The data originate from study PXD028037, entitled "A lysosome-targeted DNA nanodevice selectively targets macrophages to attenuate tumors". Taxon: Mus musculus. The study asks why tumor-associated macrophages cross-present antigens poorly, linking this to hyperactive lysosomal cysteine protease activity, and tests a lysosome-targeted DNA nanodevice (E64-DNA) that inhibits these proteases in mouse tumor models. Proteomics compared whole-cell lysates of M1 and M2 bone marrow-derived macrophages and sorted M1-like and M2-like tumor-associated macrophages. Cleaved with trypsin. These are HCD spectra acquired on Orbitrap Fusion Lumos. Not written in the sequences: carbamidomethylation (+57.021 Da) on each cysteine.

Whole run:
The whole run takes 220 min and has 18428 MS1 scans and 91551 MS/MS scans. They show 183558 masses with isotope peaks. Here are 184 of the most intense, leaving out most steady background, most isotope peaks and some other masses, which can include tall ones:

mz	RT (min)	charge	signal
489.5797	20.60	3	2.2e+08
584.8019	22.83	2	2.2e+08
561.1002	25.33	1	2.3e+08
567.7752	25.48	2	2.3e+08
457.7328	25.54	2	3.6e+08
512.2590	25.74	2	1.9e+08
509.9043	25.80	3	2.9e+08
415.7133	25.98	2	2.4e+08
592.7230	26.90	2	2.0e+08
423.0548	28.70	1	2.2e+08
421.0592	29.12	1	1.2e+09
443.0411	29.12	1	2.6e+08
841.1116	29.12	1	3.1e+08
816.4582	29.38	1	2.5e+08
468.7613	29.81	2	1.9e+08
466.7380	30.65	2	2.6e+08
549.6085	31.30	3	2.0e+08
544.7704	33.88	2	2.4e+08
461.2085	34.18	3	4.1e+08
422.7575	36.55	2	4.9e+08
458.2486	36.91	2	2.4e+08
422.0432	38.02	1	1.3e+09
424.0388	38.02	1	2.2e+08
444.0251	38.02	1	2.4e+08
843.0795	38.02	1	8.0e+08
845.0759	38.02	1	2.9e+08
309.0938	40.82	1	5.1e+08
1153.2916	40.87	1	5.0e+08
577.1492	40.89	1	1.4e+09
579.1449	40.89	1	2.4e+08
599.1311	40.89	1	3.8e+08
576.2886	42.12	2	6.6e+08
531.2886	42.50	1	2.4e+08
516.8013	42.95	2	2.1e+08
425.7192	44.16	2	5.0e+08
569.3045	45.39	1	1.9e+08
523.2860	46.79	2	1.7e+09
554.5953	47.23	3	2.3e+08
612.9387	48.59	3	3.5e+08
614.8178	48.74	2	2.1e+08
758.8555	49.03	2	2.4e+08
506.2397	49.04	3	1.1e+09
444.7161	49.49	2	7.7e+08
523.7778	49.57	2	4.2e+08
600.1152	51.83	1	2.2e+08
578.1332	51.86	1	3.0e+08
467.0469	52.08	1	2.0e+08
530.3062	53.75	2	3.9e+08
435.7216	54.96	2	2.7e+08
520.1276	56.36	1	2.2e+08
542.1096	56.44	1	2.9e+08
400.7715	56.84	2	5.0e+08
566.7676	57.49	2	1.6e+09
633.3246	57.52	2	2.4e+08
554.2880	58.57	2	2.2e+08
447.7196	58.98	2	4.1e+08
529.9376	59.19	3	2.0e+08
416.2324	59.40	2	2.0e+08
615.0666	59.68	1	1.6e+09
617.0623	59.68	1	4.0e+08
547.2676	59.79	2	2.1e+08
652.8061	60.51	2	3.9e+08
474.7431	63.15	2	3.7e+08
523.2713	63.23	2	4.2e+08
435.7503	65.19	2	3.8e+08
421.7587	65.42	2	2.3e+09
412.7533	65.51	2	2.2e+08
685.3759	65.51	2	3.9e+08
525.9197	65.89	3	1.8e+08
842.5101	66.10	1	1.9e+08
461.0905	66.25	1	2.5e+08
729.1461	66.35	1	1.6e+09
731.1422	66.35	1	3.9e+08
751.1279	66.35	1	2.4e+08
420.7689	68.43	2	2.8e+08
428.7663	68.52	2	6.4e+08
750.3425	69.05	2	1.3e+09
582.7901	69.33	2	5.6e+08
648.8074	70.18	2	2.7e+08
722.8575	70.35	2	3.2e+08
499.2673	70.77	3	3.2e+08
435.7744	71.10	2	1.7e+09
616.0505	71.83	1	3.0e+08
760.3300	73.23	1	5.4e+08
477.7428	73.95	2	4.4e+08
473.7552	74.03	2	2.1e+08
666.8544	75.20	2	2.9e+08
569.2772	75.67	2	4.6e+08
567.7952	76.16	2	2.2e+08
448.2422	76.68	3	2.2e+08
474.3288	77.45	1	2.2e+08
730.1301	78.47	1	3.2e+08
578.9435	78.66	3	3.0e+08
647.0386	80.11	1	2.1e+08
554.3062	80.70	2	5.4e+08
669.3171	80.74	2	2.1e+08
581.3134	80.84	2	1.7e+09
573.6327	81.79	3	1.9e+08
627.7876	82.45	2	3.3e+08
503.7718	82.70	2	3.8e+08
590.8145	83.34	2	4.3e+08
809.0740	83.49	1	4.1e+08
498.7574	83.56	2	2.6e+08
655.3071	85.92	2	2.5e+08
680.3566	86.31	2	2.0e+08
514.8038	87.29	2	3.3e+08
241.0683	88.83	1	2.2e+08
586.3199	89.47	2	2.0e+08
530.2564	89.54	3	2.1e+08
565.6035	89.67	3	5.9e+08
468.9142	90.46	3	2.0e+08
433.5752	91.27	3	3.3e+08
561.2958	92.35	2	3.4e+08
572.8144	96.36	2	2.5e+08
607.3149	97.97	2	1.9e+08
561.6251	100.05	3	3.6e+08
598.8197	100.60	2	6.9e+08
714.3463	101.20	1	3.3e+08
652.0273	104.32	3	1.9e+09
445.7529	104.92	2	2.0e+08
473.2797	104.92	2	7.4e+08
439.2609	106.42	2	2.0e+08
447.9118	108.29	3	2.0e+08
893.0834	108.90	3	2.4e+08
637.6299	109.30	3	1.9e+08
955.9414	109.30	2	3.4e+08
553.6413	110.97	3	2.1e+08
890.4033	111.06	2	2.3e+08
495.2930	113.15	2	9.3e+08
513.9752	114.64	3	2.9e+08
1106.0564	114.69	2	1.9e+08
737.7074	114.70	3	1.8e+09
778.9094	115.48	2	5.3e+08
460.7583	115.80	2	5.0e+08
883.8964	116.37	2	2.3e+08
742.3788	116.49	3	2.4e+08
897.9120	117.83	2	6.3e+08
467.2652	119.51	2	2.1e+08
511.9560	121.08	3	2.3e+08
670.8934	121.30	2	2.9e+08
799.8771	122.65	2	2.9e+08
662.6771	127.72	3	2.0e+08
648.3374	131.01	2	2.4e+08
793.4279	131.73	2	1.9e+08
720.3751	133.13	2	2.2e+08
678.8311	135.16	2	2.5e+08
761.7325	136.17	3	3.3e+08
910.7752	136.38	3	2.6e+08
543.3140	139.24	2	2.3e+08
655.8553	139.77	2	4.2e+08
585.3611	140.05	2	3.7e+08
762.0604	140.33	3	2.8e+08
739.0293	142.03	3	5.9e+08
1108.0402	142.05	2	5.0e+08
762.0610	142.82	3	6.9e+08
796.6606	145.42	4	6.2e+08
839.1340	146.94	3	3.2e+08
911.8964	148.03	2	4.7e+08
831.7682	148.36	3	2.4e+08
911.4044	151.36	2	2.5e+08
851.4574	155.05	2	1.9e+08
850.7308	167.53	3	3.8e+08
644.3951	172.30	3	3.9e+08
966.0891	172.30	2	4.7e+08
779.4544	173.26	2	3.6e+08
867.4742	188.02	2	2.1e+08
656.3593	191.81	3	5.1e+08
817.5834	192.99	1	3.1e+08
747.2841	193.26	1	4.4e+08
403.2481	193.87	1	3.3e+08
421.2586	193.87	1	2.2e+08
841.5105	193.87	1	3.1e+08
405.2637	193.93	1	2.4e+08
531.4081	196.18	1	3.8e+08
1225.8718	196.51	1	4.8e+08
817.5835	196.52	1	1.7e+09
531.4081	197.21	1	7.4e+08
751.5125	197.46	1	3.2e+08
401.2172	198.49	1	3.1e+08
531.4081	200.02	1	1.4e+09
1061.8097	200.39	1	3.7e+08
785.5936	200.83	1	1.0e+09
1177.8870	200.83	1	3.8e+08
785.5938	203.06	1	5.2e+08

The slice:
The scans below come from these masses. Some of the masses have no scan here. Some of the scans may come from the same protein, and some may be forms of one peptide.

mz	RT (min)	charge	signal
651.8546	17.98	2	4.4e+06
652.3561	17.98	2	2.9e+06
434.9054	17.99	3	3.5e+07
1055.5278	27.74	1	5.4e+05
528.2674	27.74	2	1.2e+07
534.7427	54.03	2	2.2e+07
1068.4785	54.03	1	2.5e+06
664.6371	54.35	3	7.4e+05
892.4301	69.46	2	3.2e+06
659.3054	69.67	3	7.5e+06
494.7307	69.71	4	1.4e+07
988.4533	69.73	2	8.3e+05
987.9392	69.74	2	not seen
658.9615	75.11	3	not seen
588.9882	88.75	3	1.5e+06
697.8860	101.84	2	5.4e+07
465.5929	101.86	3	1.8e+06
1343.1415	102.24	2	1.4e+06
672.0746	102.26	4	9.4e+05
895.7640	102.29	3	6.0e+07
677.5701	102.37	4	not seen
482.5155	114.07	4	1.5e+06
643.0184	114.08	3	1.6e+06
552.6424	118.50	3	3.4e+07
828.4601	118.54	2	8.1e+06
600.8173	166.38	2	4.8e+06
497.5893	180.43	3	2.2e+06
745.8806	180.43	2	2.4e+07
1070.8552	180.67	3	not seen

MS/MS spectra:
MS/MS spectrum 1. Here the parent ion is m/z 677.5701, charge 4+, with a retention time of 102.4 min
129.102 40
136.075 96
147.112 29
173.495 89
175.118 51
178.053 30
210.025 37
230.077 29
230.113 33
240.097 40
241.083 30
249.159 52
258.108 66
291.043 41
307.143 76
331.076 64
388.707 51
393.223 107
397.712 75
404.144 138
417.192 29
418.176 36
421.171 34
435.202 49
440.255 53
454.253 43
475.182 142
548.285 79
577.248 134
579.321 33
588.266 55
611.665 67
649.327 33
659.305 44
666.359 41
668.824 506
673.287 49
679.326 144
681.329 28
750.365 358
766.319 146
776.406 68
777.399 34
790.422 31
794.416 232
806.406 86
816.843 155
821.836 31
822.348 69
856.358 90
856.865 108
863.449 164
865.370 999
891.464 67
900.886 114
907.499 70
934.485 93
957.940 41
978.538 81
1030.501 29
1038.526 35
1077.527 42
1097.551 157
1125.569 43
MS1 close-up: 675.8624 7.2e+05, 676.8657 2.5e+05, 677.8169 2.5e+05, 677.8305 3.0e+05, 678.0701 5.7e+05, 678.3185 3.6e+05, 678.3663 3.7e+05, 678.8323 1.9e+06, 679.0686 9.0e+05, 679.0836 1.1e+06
ID: LSHLGASQLAPTGEGDELSGQEDAFR with a sodium ion in place of a proton (+21.982 Da); the site is not settled (uncertain)
Matched peaks: 175.12 (y1) | 393.22 (y3) | 673.29 (y12 2+) | 766.32 (y14 2+) | 816.84 (y15 2+) | 865.37 (y16 2+) | 900.89 (y17 2+) | 579.32 (b6) | 666.36 (b7) | 794.42 (b8) | 397.71 (b8 2+) | 907.50 (b9) | 454.25 (b9 2+) | 978.54 (b10) | 856.36 (y16-H2O 2+) | 776.41 (b8-H2O) | 388.71 (b8-H2O 2+) | 230.11 (int. QE-CO) | 240.10 (int. QE-H2O) | 258.11 (int. QE) | 856.87 (y16-H2O 2+ iso1)

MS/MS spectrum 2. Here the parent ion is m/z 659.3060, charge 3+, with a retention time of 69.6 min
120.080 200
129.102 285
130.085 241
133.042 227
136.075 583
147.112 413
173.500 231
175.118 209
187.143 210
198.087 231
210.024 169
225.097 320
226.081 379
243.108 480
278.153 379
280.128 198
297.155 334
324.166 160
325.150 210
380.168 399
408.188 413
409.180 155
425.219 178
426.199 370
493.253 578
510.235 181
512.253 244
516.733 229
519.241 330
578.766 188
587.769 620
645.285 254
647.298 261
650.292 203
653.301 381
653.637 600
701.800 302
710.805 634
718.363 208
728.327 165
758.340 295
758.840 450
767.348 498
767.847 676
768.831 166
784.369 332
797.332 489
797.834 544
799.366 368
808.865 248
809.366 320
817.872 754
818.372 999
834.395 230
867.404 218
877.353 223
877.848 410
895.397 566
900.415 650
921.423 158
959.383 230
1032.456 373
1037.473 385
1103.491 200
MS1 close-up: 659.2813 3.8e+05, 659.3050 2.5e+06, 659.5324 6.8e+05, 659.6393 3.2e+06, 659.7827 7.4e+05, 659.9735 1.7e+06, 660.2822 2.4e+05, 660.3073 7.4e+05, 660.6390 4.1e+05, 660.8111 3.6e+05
ID: QNVTIMDHHTASESFMK (secure)
Matched peaks: 147.11 (y1) | 278.15 (y2) | 425.22 (y3) | 512.25 (y4) | 728.33 (y6) | 799.37 (y7) | 900.42 (y8) | 1037.47 (y9) | 519.24 (y9 2+) | 587.77 (y10 2+) | 645.29 (y11 2+) | 710.81 (y12 2+) | 767.35 (y13 2+) | 817.87 (y14 2+) | 867.40 (y15 2+) | 243.11 (b2) | 129.10 (y1-H2O) | 130.09 (y1-NH3) | 408.19 (y3-NH3) | 510.24 (y9-H2O 2+) | 578.77 (y10-H2O 2+) | 701.80 (y12-H2O 2+) | 758.34 (y13-H2O 2+) | 758.84 (y13-NH3 2+) | 808.87 (y14-H2O 2+) | 809.37 (y14-NH3 2+) | 225.10 (b2-H2O) | 226.08 (b2-NH3) | 324.17 (b3-H2O) | 325.15 (b3-NH3) | 426.20 (b4-NH3) | 784.37 (b7-H2O) | 921.42 (b8-H2O) | 767.85 (b14-NH3 2+) | 653.30 (precursor-H2O 3+) | 653.64 (precursor-NH3 3+) | 120.08 (immonium F) | 818.37 (y14 2+ iso1)

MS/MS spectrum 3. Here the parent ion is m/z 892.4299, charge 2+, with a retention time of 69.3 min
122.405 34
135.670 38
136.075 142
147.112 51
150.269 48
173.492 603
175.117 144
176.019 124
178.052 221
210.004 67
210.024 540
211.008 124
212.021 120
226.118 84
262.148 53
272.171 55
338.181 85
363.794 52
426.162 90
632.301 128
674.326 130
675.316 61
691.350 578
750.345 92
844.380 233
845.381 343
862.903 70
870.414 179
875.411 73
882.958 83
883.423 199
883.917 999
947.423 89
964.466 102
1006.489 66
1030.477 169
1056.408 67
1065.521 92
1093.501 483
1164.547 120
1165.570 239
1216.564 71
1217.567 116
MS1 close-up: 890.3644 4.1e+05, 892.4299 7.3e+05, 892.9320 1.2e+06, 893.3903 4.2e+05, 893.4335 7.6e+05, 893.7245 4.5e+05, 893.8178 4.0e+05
ID: RFTSNATWEPQQYR (probable)
Matched peaks: 175.12 (y1) | 338.18 (y2) | 691.35 (y5) | 1006.49 (y7) | 964.47 (b8) | 1093.50 (b9) | 674.33 (y5-NH3) | 947.42 (b8-NH3) | 883.42 (precursor-H2O 2+) | 883.92 (precursor-NH3 2+) | 226.12 (int. PQ) | 136.08 (immonium Y)

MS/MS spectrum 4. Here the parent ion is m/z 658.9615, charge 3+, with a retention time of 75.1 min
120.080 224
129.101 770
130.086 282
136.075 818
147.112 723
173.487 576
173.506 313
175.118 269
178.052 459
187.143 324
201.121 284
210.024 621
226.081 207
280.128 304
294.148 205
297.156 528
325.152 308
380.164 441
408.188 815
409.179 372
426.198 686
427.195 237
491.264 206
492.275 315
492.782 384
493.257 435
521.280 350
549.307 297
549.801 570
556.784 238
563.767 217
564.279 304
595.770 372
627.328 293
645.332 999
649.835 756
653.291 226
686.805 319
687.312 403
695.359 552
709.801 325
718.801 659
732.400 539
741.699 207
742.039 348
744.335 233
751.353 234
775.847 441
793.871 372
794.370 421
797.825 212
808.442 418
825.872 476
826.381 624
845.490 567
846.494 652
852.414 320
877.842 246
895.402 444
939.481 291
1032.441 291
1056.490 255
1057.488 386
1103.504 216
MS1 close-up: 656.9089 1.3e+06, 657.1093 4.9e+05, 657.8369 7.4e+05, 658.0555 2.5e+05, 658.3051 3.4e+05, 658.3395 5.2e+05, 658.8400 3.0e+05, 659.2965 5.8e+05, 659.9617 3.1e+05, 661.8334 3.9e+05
ID: (-17.03)-QNVTIMDHHTASESFM(+15.99)K (secure)
Matched peaks: 147.11 (y1) | 294.15 (y2) | 744.34 (y6) | 408.19 (y7 2+) | 595.77 (y10 2+) | 653.29 (y11 2+) | 718.80 (y12 2+) | 825.87 (y14 2+) | 226.08 (b2) | 325.15 (b3) | 426.20 (b4) | 129.10 (y1-H2O) | 130.09 (y1-NH3) | 852.41 (y8-CH4SO) | 563.77 (y10-CH4SO 2+) | 686.81 (y12-CH4SO 2+) | 709.80 (y12-H2O 2+) | 793.87 (y14-CH4SO 2+) | 409.18 (b4-NH3) | 521.28 (b5-H2O) | 297.16 (a3) | 120.08 (immonium F) | 687.31 (y12-CH4SO 2+ iso1) | 794.37 (y14-CH4SO 2+ iso1) | 826.38 (y14 2+ iso1)

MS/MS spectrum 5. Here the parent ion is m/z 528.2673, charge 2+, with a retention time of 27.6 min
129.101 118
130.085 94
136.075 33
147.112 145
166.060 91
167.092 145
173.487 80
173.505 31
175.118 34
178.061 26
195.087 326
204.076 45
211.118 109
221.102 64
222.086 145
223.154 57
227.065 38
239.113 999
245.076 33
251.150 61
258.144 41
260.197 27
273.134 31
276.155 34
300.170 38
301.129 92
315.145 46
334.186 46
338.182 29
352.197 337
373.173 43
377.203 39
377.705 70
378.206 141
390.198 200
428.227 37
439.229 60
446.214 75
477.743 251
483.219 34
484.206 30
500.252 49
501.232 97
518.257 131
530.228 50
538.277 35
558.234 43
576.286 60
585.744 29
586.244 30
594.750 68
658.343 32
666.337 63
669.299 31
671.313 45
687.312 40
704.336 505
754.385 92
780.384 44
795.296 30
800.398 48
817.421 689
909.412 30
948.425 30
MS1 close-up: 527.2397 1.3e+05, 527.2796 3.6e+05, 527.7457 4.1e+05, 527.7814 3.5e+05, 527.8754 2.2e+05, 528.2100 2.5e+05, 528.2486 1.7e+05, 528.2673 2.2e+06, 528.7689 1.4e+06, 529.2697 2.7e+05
ID: THIWQNEK (secure)
Matched peaks: 147.11 (y1) | 276.16 (y2) | 390.20 (y3) | 518.26 (y4) | 704.34 (y5) | 817.42 (y6) | 477.74 (y7 2+) | 239.11 (b2) | 352.20 (b3) | 538.28 (b4) | 666.34 (b5) | 780.38 (b6) | 909.41 (b7) | 129.10 (y1-H2O) | 130.09 (y1-NH3) | 258.14 (y2-H2O) | 373.17 (y3-NH3) | 500.25 (y4-H2O) | 501.23 (y4-NH3) | 687.31 (y5-NH3) | 800.40 (y6-NH3) | 221.10 (b2-H2O) | 334.19 (b3-H2O) | 446.21 (b7-H2O 2+) | 211.12 (a2) | 223.15 (int. HI-CO) | 251.15 (int. HI) | 300.17 (int. IW) | 315.15 (int. WQ) | 428.23 (int. IWQ) | 558.23 (int. WQNE)

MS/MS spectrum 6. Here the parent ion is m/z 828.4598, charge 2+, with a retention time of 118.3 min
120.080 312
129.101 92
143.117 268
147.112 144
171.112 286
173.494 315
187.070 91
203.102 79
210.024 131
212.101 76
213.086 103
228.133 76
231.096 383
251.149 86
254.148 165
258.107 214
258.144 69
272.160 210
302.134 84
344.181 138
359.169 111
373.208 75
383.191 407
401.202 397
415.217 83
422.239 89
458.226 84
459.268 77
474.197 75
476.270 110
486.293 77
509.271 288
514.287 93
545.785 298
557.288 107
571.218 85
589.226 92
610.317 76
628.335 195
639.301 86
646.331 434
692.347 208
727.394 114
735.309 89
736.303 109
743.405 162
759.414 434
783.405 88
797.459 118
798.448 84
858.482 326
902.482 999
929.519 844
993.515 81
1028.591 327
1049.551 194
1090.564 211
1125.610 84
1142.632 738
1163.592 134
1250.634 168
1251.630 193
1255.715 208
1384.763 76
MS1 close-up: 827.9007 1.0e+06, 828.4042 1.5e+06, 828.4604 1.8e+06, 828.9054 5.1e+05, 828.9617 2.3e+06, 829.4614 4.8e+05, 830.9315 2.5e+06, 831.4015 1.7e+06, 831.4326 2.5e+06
ID: AVTEINVAVLHSFQK (secure)
Matched peaks: 147.11 (y1) | 422.24 (y3) | 509.27 (y4) | 646.33 (y5) | 759.41 (y6) | 858.48 (y7) | 929.52 (y8) | 1028.59 (y9) | 1142.63 (y10) | 1255.72 (y11) | 1384.76 (y12) | 743.41 (y13 2+) | 171.11 (b2) | 272.16 (b3) | 401.20 (b4) | 514.29 (b5) | 628.34 (b6) | 727.39 (b7) | 129.10 (y1-H2O) | 258.14 (y2-NH3) | 1125.61 (y10-NH3) | 254.15 (b3-H2O) | 383.19 (b4-H2O) | 610.32 (b6-H2O) | 143.12 (a2) | 373.21 (a4) | 486.29 (a5) | 203.10 (int. TE-CO) | 213.09 (int. TE-H2O) | 228.13 (int. IN) | 231.10 (int. TE) | 251.15 (int. LH) | 344.18 (int. TEI) | 458.23 (int. TEIN) | 120.08 (immonium F)
Likely interfering peptide: EGAFSNFPISEETVK, charge 2, m/z 827.90; its peaks: 187.07 (b2) | 258.11 (b3) | 476.27 (y4) | 692.35 (y6) | 902.48 (y8) | 1049.55 (y9) | 1163.59 (y10)

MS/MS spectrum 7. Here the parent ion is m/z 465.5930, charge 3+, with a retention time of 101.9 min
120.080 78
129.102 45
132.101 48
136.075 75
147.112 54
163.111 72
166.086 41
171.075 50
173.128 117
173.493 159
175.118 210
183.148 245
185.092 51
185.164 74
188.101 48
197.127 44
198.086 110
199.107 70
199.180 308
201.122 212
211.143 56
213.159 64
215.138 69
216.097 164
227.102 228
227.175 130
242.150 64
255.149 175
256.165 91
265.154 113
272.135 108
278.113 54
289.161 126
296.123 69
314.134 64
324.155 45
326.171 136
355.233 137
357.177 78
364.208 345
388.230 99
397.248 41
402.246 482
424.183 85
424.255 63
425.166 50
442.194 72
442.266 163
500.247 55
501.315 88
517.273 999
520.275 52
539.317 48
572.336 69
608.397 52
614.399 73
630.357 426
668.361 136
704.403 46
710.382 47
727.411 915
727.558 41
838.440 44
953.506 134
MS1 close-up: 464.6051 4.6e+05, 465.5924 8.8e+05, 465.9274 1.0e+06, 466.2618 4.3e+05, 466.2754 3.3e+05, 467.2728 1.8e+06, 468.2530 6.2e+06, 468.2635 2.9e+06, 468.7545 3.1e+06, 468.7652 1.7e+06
ID: LIQSPEPLDLNR (secure)
Matched peaks: 175.12 (y1) | 289.16 (y2) | 402.25 (y3) | 517.27 (y4) | 630.36 (y5) | 727.41 (y6) | 364.21 (y6 2+) | 953.51 (y8) | 227.18 (b2) | 355.23 (b3) | 442.27 (b4) | 539.32 (b5) | 668.36 (b6) | 272.14 (y2-NH3) | 500.25 (y4-NH3) | 710.38 (y6-NH3) | 838.44 (y7-H2O) | 424.26 (b4-H2O) | 199.18 (a2) | 183.15 (int. PL-CO) | 185.09 (int. SP) | 188.10 (int. QS-CO) | 198.09 (int. QS-H2O) | 199.11 (int. PE-CO) | 211.14 (int. PL) | 216.10 (int. QS) | 227.10 (int. PE) | 242.15 (int. IQ) | 296.12 (int. SPE-H2O) | 314.13 (int. SPE) | 324.16 (int. PEP) | 326.17 (int. PLD) | 442.19 (int. QSPE)

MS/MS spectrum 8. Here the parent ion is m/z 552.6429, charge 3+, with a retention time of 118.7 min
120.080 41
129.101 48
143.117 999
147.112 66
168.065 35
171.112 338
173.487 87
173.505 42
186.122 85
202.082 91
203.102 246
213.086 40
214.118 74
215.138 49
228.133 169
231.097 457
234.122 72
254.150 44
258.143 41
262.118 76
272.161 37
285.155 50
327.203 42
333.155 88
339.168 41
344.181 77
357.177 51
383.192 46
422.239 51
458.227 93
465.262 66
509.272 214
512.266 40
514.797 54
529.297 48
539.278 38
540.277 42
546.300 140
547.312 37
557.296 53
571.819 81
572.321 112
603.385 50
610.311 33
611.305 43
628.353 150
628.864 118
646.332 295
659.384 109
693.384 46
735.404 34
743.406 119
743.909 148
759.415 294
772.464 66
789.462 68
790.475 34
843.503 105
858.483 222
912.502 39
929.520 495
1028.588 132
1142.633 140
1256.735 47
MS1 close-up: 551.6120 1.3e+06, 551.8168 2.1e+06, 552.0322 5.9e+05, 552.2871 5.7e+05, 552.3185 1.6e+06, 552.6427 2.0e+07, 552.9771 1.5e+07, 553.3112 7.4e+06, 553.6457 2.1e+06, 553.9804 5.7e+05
Same neutral mass as scan 6, at another charge and at about the same time. The peaks in common include scan 6's y4, y5, y6, y7, y8, y9, y10 and y13 2+.
ID: AVTEINVAVLHSFQK (secure)
Matched peaks: 147.11 (y1) | 422.24 (y3) | 509.27 (y4) | 646.33 (y5) | 759.42 (y6) | 858.48 (y7) | 929.52 (y8) | 465.26 (y8 2+) | 1028.59 (y9) | 514.80 (y9 2+) | 1142.63 (y10) | 571.82 (y10 2+) | 743.41 (y13 2+) | 171.11 (b2) | 272.16 (b3) | 129.10 (y1-H2O) | 258.14 (y2-NH3) | 254.15 (b3-H2O) | 383.19 (b4-H2O) | 611.31 (b6-NH3) | 143.12 (a2) | 186.12 (int. NV-CO) | 203.10 (int. TE-CO) | 213.09 (int. TE-H2O) | 214.12 (int. NV) | 228.13 (int. IN) | 231.10 (int. TE) | 285.16 (int. NVA) | 327.20 (int. INV) | 339.17 (int. EIN-H2O) | 344.18 (int. TEI) | 357.18 (int. EIN) | 458.23 (int. TEIN) | 120.08 (immonium F) | 572.32 (y10 2+ iso1) | 743.91 (y13 2+ iso1)

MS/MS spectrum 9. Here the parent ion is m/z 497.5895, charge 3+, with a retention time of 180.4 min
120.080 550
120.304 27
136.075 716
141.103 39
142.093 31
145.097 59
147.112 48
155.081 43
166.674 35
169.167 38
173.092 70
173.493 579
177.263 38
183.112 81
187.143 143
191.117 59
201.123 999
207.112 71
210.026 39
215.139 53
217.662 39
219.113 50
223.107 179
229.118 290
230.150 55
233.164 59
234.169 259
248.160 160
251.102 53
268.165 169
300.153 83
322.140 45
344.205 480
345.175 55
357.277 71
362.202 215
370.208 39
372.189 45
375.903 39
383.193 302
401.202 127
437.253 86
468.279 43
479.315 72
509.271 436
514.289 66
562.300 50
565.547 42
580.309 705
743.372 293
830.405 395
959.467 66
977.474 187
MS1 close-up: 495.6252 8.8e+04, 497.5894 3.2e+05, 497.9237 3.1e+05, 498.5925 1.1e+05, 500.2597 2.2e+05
ID: DLATLFSYAFNTK (secure)
Matched peaks: 147.11 (y1) | 248.16 (y2) | 362.20 (y3) | 509.27 (y4) | 580.31 (y5) | 743.37 (y6) | 372.19 (y6 2+) | 830.41 (y7) | 977.47 (y8) | 229.12 (b2) | 300.15 (b3) | 401.20 (b4) | 514.29 (b5) | 230.15 (y2-H2O) | 345.18 (y3-NH3) | 173.09 (y3-NH3 2+) | 562.30 (y5-H2O) | 959.47 (y8-H2O) | 383.19 (b4-H2O) | 201.12 (a2) | 187.14 (int. TL-CO) | 191.12 (int. AF-CO) | 215.14 (int. TL) | 219.11 (int. AF) | 223.11 (int. SY-CO) | 251.10 (int. SY) | 322.14 (int. SYA) | 120.08 (immonium F) | 136.08 (immonium Y)

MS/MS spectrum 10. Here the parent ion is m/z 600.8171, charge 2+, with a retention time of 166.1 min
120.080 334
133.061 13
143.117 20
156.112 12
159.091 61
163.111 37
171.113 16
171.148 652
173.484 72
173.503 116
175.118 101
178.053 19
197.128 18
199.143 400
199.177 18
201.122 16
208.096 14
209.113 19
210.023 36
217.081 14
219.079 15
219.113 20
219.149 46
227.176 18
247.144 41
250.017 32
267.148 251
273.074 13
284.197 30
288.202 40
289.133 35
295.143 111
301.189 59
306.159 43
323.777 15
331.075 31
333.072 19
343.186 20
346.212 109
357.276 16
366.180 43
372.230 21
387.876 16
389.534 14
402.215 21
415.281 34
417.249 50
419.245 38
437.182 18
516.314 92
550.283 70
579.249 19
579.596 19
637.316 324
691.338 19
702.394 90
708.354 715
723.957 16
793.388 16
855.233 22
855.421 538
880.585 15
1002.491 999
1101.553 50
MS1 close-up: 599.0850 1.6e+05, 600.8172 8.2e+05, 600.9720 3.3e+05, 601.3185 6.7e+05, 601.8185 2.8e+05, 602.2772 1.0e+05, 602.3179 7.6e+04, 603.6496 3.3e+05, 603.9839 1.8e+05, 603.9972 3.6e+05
ID: VVFFASMLMR (secure)
Matched peaks: 175.12 (y1) | 306.16 (y2) | 419.25 (y3) | 550.28 (y4) | 637.32 (y5) | 708.35 (y6) | 855.42 (y7) | 1002.49 (y8) | 1101.55 (y9) | 199.14 (b2) | 346.21 (b3) | 289.13 (y2-NH3) | 402.22 (y3-NH3) | 171.15 (a2) | 219.08 (int. SM) | 219.11 (int. FA) | 219.15 (int. VF-CO) | 247.14 (int. VF) | 267.15 (int. FF-CO) | 295.14 (int. FF) | 366.18 (int. FFA) | 437.18 (int. FASM) | 120.08 (immonium F)

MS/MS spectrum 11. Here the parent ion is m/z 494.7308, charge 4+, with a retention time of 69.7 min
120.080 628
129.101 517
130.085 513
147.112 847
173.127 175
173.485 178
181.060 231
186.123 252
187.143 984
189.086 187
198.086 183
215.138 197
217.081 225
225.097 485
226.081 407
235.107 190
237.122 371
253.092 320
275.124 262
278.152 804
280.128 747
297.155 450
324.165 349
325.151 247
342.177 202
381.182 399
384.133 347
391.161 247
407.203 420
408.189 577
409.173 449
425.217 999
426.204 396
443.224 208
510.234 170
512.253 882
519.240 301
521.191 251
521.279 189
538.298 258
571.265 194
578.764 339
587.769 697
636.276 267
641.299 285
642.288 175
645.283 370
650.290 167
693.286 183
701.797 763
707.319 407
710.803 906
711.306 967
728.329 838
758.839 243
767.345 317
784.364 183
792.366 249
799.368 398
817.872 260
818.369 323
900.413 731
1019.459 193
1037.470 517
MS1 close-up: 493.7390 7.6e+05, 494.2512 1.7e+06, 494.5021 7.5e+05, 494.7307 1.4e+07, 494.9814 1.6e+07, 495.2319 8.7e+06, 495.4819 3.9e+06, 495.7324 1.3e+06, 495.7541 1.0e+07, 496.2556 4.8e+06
Same neutral mass as scan 2, in a different charge state and at about the same time. Shared peaks include scan 2's y8, y9, y9 2+, y10 2+, y11 2+, y12 2+, y13 2+ and y14 2+.
ID: QNVTIMDHHTASESFMK (secure)
Matched peaks: 147.11 (y1) | 278.15 (y2) | 425.22 (y3) | 512.25 (y4) | 641.30 (y5) | 728.33 (y6) | 799.37 (y7) | 900.41 (y8) | 1037.47 (y9) | 519.24 (y9 2+) | 587.77 (y10 2+) | 645.28 (y11 2+) | 710.80 (y12 2+) | 767.35 (y13 2+) | 817.87 (y14 2+) | 342.18 (b3) | 443.22 (b4) | 129.10 (y1-H2O) | 130.09 (y1-NH3) | 711.31 (y6-NH3) | 1019.46 (y9-H2O) | 510.23 (y9-H2O 2+) | 578.76 (y10-H2O 2+) | 636.28 (y11-H2O 2+) | 701.80 (y12-H2O 2+) | 225.10 (b2-H2O) | 226.08 (b2-NH3) | 324.17 (b3-H2O) | 325.15 (b3-NH3) | 538.30 (b5-H2O) | 784.36 (b7-H2O) | 187.14 (int. TI-CO) | 189.09 (int. SE-CO) | 215.14 (int. TI) | 217.08 (int. SE) | 235.11 (int. SF) | 253.09 (int. DH) | 275.12 (int. HH) | 384.13 (int. MDH) | 521.19 (int. MDHH) | 120.08 (immonium F) | 818.37 (y14 2+ iso1)

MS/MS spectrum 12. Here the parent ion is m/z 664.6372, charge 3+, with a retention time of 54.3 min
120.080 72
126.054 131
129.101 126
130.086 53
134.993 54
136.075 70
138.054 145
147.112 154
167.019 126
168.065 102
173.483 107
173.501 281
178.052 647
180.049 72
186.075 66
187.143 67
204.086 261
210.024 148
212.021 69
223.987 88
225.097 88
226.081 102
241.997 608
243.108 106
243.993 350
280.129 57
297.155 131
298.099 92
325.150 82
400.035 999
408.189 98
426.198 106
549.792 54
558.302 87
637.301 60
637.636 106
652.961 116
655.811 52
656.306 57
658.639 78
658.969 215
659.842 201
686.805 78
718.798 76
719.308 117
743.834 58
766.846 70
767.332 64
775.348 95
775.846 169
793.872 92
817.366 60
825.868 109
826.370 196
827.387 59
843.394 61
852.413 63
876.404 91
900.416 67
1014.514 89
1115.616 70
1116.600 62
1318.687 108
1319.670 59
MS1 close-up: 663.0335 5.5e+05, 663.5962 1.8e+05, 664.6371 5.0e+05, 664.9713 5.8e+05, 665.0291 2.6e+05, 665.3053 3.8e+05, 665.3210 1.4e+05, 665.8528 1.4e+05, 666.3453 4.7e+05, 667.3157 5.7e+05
Against scan 2, this peptide measures about 15.99 Da heavier. Shared peaks include scan 2's b2, y1 and y8. Moved by the same mass, divided by the ion's charge: scan 2's y12 2+ to 718.80, y13 2+ to 775.35, y14 2+ to 825.87.
ID: QNVTIM(+15.99)DHHTASESFMK (probable)
Matched peaks: 147.11 (y1) | 900.42 (y8) | 718.80 (y12 2+) | 775.35 (y13 2+) | 825.87 (y14 2+) | 243.11 (b2) | 129.10 (y1-H2O) | 130.09 (y1-NH3) | 408.19 (y3-NH3) | 686.81 (y12-CH4SO 2+) | 793.87 (y14-CH4SO 2+) | 817.37 (y14-NH3 2+) | 225.10 (b2-H2O) | 226.08 (b2-NH3) | 325.15 (b3-NH3) | 426.20 (b4-NH3) | 775.85 (b14-NH3 2+) | 658.64 (precursor-H2O 3+) | 658.97 (precursor-NH3 3+) | 120.08 (immonium F) | 826.37 (y14 2+ iso1)

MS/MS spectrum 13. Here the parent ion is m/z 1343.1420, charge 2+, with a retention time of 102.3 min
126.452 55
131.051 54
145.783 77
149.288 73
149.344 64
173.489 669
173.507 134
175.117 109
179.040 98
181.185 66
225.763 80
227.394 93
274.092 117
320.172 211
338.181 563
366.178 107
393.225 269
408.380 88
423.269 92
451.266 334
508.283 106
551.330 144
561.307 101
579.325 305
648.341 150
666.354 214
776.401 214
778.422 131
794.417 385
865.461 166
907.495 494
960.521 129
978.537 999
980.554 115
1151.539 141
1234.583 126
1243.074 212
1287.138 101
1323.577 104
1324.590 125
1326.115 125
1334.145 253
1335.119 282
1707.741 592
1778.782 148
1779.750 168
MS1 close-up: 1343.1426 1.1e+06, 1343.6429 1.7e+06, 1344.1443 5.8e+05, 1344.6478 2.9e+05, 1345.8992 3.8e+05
ID: LSHLGASQLAPTGEGDELSGQEDAFR (secure)
Matched peaks: 175.12 (y1) | 393.23 (y3) | 1151.54 (y10) | 1323.58 (y12) | 1707.74 (y16) | 1778.78 (y17) | 1243.07 (y24 2+) | 338.18 (b3) | 451.27 (b4) | 508.28 (b5) | 579.33 (b6) | 666.35 (b7) | 794.42 (b8) | 907.50 (b9) | 978.54 (b10) | 1234.58 (y24-NH3 2+) | 320.17 (b3-H2O) | 561.31 (b6-H2O) | 648.34 (b7-H2O) | 776.40 (b8-H2O) | 960.52 (b10-H2O) | 423.27 (a4) | 551.33 (a6) | 1334.15 (precursor-H2O 2+) | 1324.59 (y12 iso1)

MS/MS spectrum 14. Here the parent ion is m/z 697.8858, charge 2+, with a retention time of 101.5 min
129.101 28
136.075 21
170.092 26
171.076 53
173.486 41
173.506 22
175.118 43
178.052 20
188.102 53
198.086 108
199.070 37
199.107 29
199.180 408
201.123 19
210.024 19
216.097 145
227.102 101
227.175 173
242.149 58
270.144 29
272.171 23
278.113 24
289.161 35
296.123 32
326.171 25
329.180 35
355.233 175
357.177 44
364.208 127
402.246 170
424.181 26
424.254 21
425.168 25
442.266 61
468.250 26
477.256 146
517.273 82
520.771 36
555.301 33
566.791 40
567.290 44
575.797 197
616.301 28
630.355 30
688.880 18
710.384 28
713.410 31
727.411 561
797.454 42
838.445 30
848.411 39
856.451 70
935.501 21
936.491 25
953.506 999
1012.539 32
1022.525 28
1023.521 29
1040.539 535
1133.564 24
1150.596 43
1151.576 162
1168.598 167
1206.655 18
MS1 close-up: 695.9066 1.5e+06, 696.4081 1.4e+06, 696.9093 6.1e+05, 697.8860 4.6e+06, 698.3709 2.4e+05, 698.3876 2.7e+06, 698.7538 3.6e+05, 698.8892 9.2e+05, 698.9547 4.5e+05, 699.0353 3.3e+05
The same neutral mass as scan 7, at another charge and at about the same time. Shared peaks include that scan's y1, y2, y3, y4, y5, y6, y6 2+ and y8.
ID: LIQSPEPLDLNR (secure)
Matched peaks: 175.12 (y1) | 289.16 (y2) | 402.25 (y3) | 517.27 (y4) | 630.36 (y5) | 727.41 (y6) | 364.21 (y6 2+) | 856.45 (y7) | 953.51 (y8) | 477.26 (y8 2+) | 1040.54 (y9) | 520.77 (y9 2+) | 1168.60 (y10) | 227.18 (b2) | 355.23 (b3) | 442.27 (b4) | 710.38 (y6-NH3) | 838.45 (y7-H2O) | 935.50 (y8-H2O) | 468.25 (y8-H2O 2+) | 1022.53 (y9-H2O) | 1023.52 (y9-NH3) | 1150.60 (y10-H2O) | 1151.58 (y10-NH3) | 575.80 (y10-H2O 2+) | 424.25 (b4-H2O) | 199.18 (a2) | 688.88 (precursor-H2O 2+) | 188.10 (int. QS-CO) | 198.09 (int. QS-H2O) | 199.11 (int. PE-CO) | 216.10 (int. QS) | 227.10 (int. PE) | 242.15 (int. IQ) | 326.17 (int. PLD) | 329.18 (int. IQS)

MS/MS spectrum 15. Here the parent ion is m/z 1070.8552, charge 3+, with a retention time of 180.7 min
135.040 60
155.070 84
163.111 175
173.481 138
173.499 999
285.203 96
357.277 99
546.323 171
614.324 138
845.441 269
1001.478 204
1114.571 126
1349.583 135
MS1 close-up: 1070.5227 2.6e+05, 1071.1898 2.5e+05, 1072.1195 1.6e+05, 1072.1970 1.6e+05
ID: ASTLEEEQLLLVVTSTFGNGDCPSN(+0.98)GQTLK as its M+1 isotope (uncertain)
Matched peaks: 546.32 (y5) | 845.44 (y8) | 1001.48 (b9) | 1114.57 (b10)

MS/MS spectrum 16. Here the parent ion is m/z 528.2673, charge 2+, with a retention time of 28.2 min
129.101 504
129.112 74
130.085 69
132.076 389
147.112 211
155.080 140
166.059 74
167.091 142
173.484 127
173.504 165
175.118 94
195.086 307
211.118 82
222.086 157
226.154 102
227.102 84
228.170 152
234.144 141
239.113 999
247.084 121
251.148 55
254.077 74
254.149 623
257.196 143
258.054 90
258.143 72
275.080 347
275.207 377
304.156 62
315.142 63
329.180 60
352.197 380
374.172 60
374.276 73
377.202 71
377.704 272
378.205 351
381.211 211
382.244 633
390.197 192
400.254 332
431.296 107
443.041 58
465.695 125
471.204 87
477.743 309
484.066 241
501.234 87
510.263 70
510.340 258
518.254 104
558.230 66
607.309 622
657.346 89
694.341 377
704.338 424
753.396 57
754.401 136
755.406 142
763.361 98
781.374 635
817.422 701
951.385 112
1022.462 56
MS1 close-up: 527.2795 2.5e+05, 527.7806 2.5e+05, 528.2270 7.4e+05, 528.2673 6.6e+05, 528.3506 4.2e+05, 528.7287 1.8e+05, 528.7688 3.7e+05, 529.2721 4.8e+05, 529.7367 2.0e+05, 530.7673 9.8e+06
The same precursor as scan 5. Recurring here: scan 5's b2, b3, y1, y3, y4, y5, y6 and y7 2+.
ID: THIWQNEK (secure)
Matched peaks: 147.11 (y1) | 390.20 (y3) | 518.25 (y4) | 704.34 (y5) | 817.42 (y6) | 477.74 (y7 2+) | 239.11 (b2) | 352.20 (b3) | 129.10 (y1-H2O) | 130.09 (y1-NH3) | 258.14 (y2-H2O) | 501.23 (y4-NH3) | 763.36 (b6-NH3) | 211.12 (a2) | 558.23 (int. WQNE)
Likely interfering peptide: NCSSPEFSK, charge 2, m/z 528.23; its peaks: 234.14 (y2) | 275.08 (b2) | 381.21 (y3) | 607.31 (y5) | 694.34 (y6) | 781.37 (y7)

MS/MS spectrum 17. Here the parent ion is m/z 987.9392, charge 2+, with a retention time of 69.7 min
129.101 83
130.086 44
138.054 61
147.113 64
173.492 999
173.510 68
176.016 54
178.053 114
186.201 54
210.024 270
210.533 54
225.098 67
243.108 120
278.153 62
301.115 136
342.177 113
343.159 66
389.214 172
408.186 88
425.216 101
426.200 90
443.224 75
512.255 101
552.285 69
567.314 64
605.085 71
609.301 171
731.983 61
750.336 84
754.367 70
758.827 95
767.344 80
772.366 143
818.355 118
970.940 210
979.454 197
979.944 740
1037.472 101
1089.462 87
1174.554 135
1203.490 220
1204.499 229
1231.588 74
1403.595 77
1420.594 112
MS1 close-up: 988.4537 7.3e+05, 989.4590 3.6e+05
Compared with scan 11, the neutral mass is about 1.03 Da lighter. Shared peaks include scan 11's y1, y2, y3, y4 and y9.
ID: (-17.03)-QNVTIM(+15.99)DHHTASESFMK (probable)
Matched peaks: 147.11 (y1) | 278.15 (y2) | 425.22 (y3) | 512.26 (y4) | 1037.47 (y9) | 1174.55 (y10) | 426.20 (b4) | 129.10 (y1-H2O) | 130.09 (y1-NH3) | 408.19 (b4-H2O)

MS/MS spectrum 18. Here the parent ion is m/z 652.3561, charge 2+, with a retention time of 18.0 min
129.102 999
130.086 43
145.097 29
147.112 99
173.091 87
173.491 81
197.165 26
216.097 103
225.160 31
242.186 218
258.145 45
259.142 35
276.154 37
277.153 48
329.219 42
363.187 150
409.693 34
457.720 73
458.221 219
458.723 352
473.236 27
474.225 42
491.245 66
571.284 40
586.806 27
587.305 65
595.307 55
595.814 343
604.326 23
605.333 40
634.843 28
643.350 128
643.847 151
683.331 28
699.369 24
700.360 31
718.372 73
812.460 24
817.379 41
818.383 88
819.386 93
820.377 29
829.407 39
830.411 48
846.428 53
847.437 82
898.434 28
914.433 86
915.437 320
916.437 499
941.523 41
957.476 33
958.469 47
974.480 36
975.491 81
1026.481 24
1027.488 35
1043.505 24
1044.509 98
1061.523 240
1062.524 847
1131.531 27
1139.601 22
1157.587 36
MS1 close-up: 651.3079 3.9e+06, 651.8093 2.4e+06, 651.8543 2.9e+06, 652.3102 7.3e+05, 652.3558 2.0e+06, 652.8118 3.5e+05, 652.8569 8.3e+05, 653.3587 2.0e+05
ID: LKSQQNLQSEK as its M+1 isotope (secure)
Matched peaks: 147.11 (y1) | 276.15 (y2) | 363.19 (y3) | 491.25 (y4) | 604.33 (y5) | 718.37 (y6) | 846.43 (y7) | 974.48 (y8) | 1061.52 (y9) | 595.31 (y10 2+) | 242.19 (b2) | 329.22 (b3) | 699.37 (b6) | 812.46 (b7) | 129.10 (y1-H2O) | 130.09 (y1-NH3) | 258.15 (y2-H2O) | 473.24 (y4-H2O) | 587.31 (y5-NH3) | 700.36 (y6-H2O) | 829.41 (y7-NH3) | 1043.51 (y9-H2O) | 225.16 (b2-NH3) | 458.22 (int. LQSE) | 595.81 (y10 2+ iso1) | 605.33 (y5 iso1) | 830.41 (y7-NH3 iso1) | 847.44 (y7 iso1) | 975.49 (y8 iso1) | 1044.51 (y9-H2O iso1) | 1062.52 (y9 iso1)

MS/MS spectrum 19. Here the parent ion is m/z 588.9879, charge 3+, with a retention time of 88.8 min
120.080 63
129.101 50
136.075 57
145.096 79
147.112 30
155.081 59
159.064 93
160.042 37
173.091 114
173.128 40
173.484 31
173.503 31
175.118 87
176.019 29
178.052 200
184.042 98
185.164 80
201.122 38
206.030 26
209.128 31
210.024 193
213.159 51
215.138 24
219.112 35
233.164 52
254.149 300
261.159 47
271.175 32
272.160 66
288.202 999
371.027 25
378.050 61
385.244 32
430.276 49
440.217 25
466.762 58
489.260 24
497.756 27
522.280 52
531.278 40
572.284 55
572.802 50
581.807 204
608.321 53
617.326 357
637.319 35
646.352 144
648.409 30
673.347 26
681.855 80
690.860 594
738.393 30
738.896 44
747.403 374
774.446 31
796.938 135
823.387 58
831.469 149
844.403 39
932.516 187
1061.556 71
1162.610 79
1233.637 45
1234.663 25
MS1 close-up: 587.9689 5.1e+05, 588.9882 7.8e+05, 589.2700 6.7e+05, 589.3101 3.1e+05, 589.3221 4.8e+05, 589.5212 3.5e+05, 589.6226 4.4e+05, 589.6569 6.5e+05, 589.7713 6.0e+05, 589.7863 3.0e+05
ID: ATVLFATETGKSEALAR (secure)
Matched peaks: 175.12 (y1) | 430.28 (y4) | 646.35 (y6) | 774.45 (y7) | 831.47 (y8) | 932.52 (y9) | 466.76 (y9 2+) | 1061.56 (y10) | 531.28 (y10 2+) | 1162.61 (y11) | 581.81 (y11 2+) | 1233.64 (y12) | 617.33 (y12 2+) | 690.86 (y13 2+) | 747.40 (y14 2+) | 796.94 (y15 2+) | 173.09 (b2) | 272.16 (b3) | 385.24 (b4) | 522.28 (y10-H2O 2+) | 572.80 (y11-H2O 2+) | 608.32 (y12-H2O 2+) | 681.86 (y13-H2O 2+) | 738.39 (y14-H2O 2+) | 155.08 (b2-H2O) | 254.15 (b3-H2O) | 145.10 (a2) | 173.13 (int. TV-CO) | 185.16 (int. VL-CO) | 201.12 (int. TV) | 213.16 (int. VL) | 219.11 (int. FA) | 233.16 (int. LF-CO) | 261.16 (int. LF) | 120.08 (immonium F) | 738.90 (y14-H2O 2+ iso1)

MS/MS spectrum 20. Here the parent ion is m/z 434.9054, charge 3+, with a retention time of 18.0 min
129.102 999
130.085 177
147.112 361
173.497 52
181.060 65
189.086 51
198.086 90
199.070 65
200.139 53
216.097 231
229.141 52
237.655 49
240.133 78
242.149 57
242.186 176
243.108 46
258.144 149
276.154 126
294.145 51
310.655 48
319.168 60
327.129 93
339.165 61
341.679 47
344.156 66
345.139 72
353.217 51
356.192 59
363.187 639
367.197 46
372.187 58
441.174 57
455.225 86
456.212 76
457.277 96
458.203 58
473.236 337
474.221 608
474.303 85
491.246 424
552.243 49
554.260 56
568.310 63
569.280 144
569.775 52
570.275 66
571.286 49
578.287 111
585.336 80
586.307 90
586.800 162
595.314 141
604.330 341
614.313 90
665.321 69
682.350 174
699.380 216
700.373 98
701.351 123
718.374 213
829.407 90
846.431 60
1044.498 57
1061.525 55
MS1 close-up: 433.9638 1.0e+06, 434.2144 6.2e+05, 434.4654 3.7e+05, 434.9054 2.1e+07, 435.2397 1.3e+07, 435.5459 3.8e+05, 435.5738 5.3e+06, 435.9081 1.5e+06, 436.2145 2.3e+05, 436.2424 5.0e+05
ID: LKSQQNLQSEK (secure)
Matched peaks: 147.11 (y1) | 276.15 (y2) | 363.19 (y3) | 491.25 (y4) | 604.33 (y5) | 718.37 (y6) | 846.43 (y7) | 1061.53 (y9) | 595.31 (y10 2+) | 242.19 (b2) | 457.28 (b4) | 229.14 (b4 2+) | 585.34 (b5) | 699.38 (b6) | 129.10 (y1-H2O) | 130.09 (y1-NH3) | 258.14 (y2-H2O) | 473.24 (y4-H2O) | 474.22 (y4-NH3) | 701.35 (y6-NH3) | 829.41 (y7-NH3) | 1044.50 (y9-NH3) | 586.31 (y10-H2O 2+) | 586.80 (y10-NH3 2+) | 568.31 (b5-NH3) | 682.35 (b6-NH3) | 341.68 (b6-NH3 2+) | 198.09 (int. SQ-H2O) | 216.10 (int. SQ) | 242.15 (int. LQ) | 243.11 (int. QN) | 327.13 (int. QSE-H2O) | 344.16 (int. SQQ) | 345.14 (int. QSE) | 356.19 (int. QNL) | 458.20 (int. SQQN)

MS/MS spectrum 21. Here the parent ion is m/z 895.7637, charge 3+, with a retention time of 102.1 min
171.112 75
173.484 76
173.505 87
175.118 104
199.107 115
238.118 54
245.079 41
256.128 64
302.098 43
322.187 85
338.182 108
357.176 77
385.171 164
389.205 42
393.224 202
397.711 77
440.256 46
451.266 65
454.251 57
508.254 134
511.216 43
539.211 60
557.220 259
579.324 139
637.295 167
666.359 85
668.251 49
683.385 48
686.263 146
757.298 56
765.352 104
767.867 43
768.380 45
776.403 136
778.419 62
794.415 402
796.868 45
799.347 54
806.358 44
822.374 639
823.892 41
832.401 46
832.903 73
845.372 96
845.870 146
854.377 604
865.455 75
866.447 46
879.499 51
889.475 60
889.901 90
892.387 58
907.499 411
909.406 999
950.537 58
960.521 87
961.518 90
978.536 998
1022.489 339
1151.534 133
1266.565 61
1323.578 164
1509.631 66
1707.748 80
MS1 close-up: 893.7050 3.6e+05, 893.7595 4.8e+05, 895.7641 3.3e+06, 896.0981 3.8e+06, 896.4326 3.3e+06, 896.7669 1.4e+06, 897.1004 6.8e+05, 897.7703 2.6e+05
The same neutral mass as scan 13, at another charge and at about the same time. The peaks in common include scan 13's b8, b9, b10, y1, y3, y10, y12 and y16.
ID: LSHLGASQLAPTGEGDELSGQEDAFR (secure)
Matched peaks: 175.12 (y1) | 322.19 (y2) | 393.22 (y3) | 508.25 (y4) | 637.30 (y5) | 765.35 (y6) | 822.37 (y7) | 909.41 (y8) | 1022.49 (y9) | 1151.53 (y10) | 1266.57 (y11) | 1323.58 (y12) | 1707.75 (y16) | 854.38 (y16 2+) | 889.90 (y17 2+) | 338.18 (b3) | 451.27 (b4) | 579.32 (b6) | 666.36 (b7) | 794.42 (b8) | 397.71 (b8 2+) | 907.50 (b9) | 454.25 (b9 2+) | 978.54 (b10) | 832.40 (b17 2+) | 892.39 (y8-NH3) | 845.37 (y16-H2O 2+) | 845.87 (y16-NH3 2+) | 776.40 (b8-H2O) | 960.52 (b10-H2O) | 961.52 (b10-NH3) | 823.89 (b17-NH3 2+) | 879.50 (a9) | 950.54 (a10) | 171.11 (int. LG) | 199.11 (int. PT) | 238.12 (int. PTG-H2O) | 245.08 (int. DE) | 256.13 (int. PTG) | 302.10 (int. EGD) | 385.17 (int. PTGE) | 557.22 (int. PTGEGD) | 832.90 (b17 2+ iso1)

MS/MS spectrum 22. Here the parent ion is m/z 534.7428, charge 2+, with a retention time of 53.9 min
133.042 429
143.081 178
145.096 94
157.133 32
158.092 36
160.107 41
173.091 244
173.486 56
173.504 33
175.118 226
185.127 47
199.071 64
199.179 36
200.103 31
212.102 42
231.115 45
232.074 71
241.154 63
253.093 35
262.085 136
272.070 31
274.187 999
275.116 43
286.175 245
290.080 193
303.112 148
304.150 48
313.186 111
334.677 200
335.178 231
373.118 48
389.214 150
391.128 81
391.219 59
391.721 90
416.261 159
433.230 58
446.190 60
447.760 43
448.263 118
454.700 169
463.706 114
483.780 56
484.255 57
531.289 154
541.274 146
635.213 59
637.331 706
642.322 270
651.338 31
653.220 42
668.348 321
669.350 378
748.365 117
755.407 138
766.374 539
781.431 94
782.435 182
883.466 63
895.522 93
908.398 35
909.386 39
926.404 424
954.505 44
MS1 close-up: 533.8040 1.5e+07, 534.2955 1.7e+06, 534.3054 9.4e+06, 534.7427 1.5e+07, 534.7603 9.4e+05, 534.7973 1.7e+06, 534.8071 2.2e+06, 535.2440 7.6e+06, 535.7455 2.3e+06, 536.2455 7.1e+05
ID: AACETFDVR (secure)
Matched peaks: 175.12 (y1) | 274.19 (y2) | 389.21 (y3) | 637.33 (y5) | 766.37 (y6) | 926.40 (y7) | 463.71 (y7 2+) | 143.08 (b2) | 303.11 (b3) | 158.09 (y1-NH3) | 748.37 (y6-H2O) | 908.40 (y7-H2O) | 909.39 (y7-NH3) | 454.70 (y7-H2O 2+) | 275.12 (a3) | 232.07 (int. AC) | 262.09 (int. CE-CO) | 272.07 (int. CE-H2O) | 290.08 (int. CE) | 373.12 (int. CET-H2O) | 391.13 (int. CET) | 133.04 (immonium C(cam))
Likely interfering peptide: TALIHDGLAR, charge 2, m/z 533.80; its peaks: 173.09 (b2) | 286.18 (b3) | 416.26 (y4) | 531.29 (y5) | 668.35 (y6) | 781.43 (y7)

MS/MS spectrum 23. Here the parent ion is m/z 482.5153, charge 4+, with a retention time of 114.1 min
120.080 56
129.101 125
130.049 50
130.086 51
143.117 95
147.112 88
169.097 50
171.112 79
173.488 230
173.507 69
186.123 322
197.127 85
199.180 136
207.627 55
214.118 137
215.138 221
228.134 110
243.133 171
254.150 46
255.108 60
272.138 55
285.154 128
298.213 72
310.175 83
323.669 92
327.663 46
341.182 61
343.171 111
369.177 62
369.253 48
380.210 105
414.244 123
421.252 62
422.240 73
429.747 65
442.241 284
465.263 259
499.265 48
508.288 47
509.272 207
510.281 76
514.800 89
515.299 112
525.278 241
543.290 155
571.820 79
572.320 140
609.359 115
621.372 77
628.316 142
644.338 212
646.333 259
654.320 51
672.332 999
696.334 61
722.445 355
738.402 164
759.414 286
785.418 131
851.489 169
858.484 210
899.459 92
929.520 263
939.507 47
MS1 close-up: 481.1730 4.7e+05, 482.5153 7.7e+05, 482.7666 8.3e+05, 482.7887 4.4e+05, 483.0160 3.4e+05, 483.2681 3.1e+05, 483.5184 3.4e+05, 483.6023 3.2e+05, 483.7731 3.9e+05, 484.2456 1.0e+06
Relative to scan 8, this peptide measures about 271.13 Da heavier. Shared peaks include that scan's y4, y5, y6, y7, y8, y8 2+, y9 2+ and y10 2+. Moved by the same mass: scan 8's b2 to 442.24 (b4 here), b3 to 543.29 (b5 here).
ID: DRAVTEINVAVLHSFQK (secure)
Matched peaks: 147.11 (y1) | 422.24 (y3) | 509.27 (y4) | 646.33 (y5) | 323.67 (y5 2+) | 759.41 (y6) | 380.21 (y6 2+) | 858.48 (y7) | 429.75 (y7 2+) | 929.52 (y8) | 465.26 (y8 2+) | 514.80 (y9 2+) | 571.82 (y10 2+) | 272.14 (b2) | 343.17 (b3) | 442.24 (b4) | 543.29 (b5) | 672.33 (b6) | 785.42 (b7) | 899.46 (b8) | 129.10 (y1-H2O) | 130.09 (y1-NH3) | 628.32 (y5-H2O) | 255.11 (b2-NH3) | 525.28 (b5-H2O) | 654.32 (b6-H2O) | 327.66 (b6-H2O 2+) | 414.24 (a4) | 644.34 (a6) | 143.12 (int. AV-CO) | 171.11 (int. AV) | 186.12 (int. NV-CO) | 214.12 (int. NV) | 215.14 (int. EI-CO) | 228.13 (int. IN) | 243.13 (int. EI) | 285.15 (int. NVA) | 421.25 (int. AVLH) | 120.08 (immonium F) | 515.30 (y9 2+ iso1)

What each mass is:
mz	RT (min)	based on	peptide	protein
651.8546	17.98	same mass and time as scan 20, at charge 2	LKSQQNLQSEK	Nos2
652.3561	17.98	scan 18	LKSQQNLQSEK as its M+1 isotope	Nos2
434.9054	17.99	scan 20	LKSQQNLQSEK	Nos2
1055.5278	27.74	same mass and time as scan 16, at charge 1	THIWQNEK	Nos2
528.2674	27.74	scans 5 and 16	THIWQNEK	Nos2
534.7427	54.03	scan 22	AACETFDVR	Nos2
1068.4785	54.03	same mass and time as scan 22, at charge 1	AACETFDVR	Nos2
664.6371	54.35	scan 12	QNVTIM(+15.99)DHHTASESFMK	Nos2
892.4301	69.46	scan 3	RFTSNATWEPQQYR	Nos2
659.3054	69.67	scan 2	QNVTIMDHHTASESFMK	Nos2
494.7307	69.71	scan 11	QNVTIMDHHTASESFMK	Nos2
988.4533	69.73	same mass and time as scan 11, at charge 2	QNVTIMDHHTASESFMK	Nos2
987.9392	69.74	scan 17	(-17.03)-QNVTIM(+15.99)DHHTASESFMK	Nos2
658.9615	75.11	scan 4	(-17.03)-QNVTIMDHHTASESFM(+15.99)K	Nos2
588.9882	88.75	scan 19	ATVLFATETGKSEALAR	Nos2
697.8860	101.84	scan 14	LIQSPEPLDLNR	Nos2
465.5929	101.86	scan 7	LIQSPEPLDLNR	Nos2
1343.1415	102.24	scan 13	LSHLGASQLAPTGEGDELSGQEDAFR	Nos2
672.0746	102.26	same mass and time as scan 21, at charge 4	LSHLGASQLAPTGEGDELSGQEDAFR	Nos2
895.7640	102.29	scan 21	LSHLGASQLAPTGEGDELSGQEDAFR	Nos2
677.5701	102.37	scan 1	LSHLGASQLAPTGEGDELSGQEDAFR with a sodium ion in place of a proton (+21.982 Da); the site is not settled (only a guess)	Nos2, if the peptide is right
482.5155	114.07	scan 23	DRAVTEINVAVLHSFQK	Nos2
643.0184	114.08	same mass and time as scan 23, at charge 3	DRAVTEINVAVLHSFQK	Nos2
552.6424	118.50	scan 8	AVTEINVAVLHSFQK	Nos2
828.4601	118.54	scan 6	AVTEINVAVLHSFQK	Nos2
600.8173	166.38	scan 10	VVFFASMLMR	Nos2
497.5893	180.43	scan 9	DLATLFSYAFNTK	Nos2
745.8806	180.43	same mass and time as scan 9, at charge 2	DLATLFSYAFNTK	Nos2
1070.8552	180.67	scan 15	ASTLEEEQLLLVVTSTFGNGDCPSN(+0.98)GQTLK as its M+1 isotope (uncertain)	Nos2, if the peptide is right

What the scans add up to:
- Scans 2, 3, 4, 5, 6, 7, 8, 9, 10, 11, 12, 13, 14, 16, 17, 18, 19, 20, 21, 22 and 23: 12 peptides of Nitric oxide synthase, inducible (Nos2, P29477). These scans cover residues 406-439, 492-499, 515-524, 533-562, 639-664, 673-681, 691-716 and 731-741 of its 1144 residues. Scans 1 and 15 may belong here too.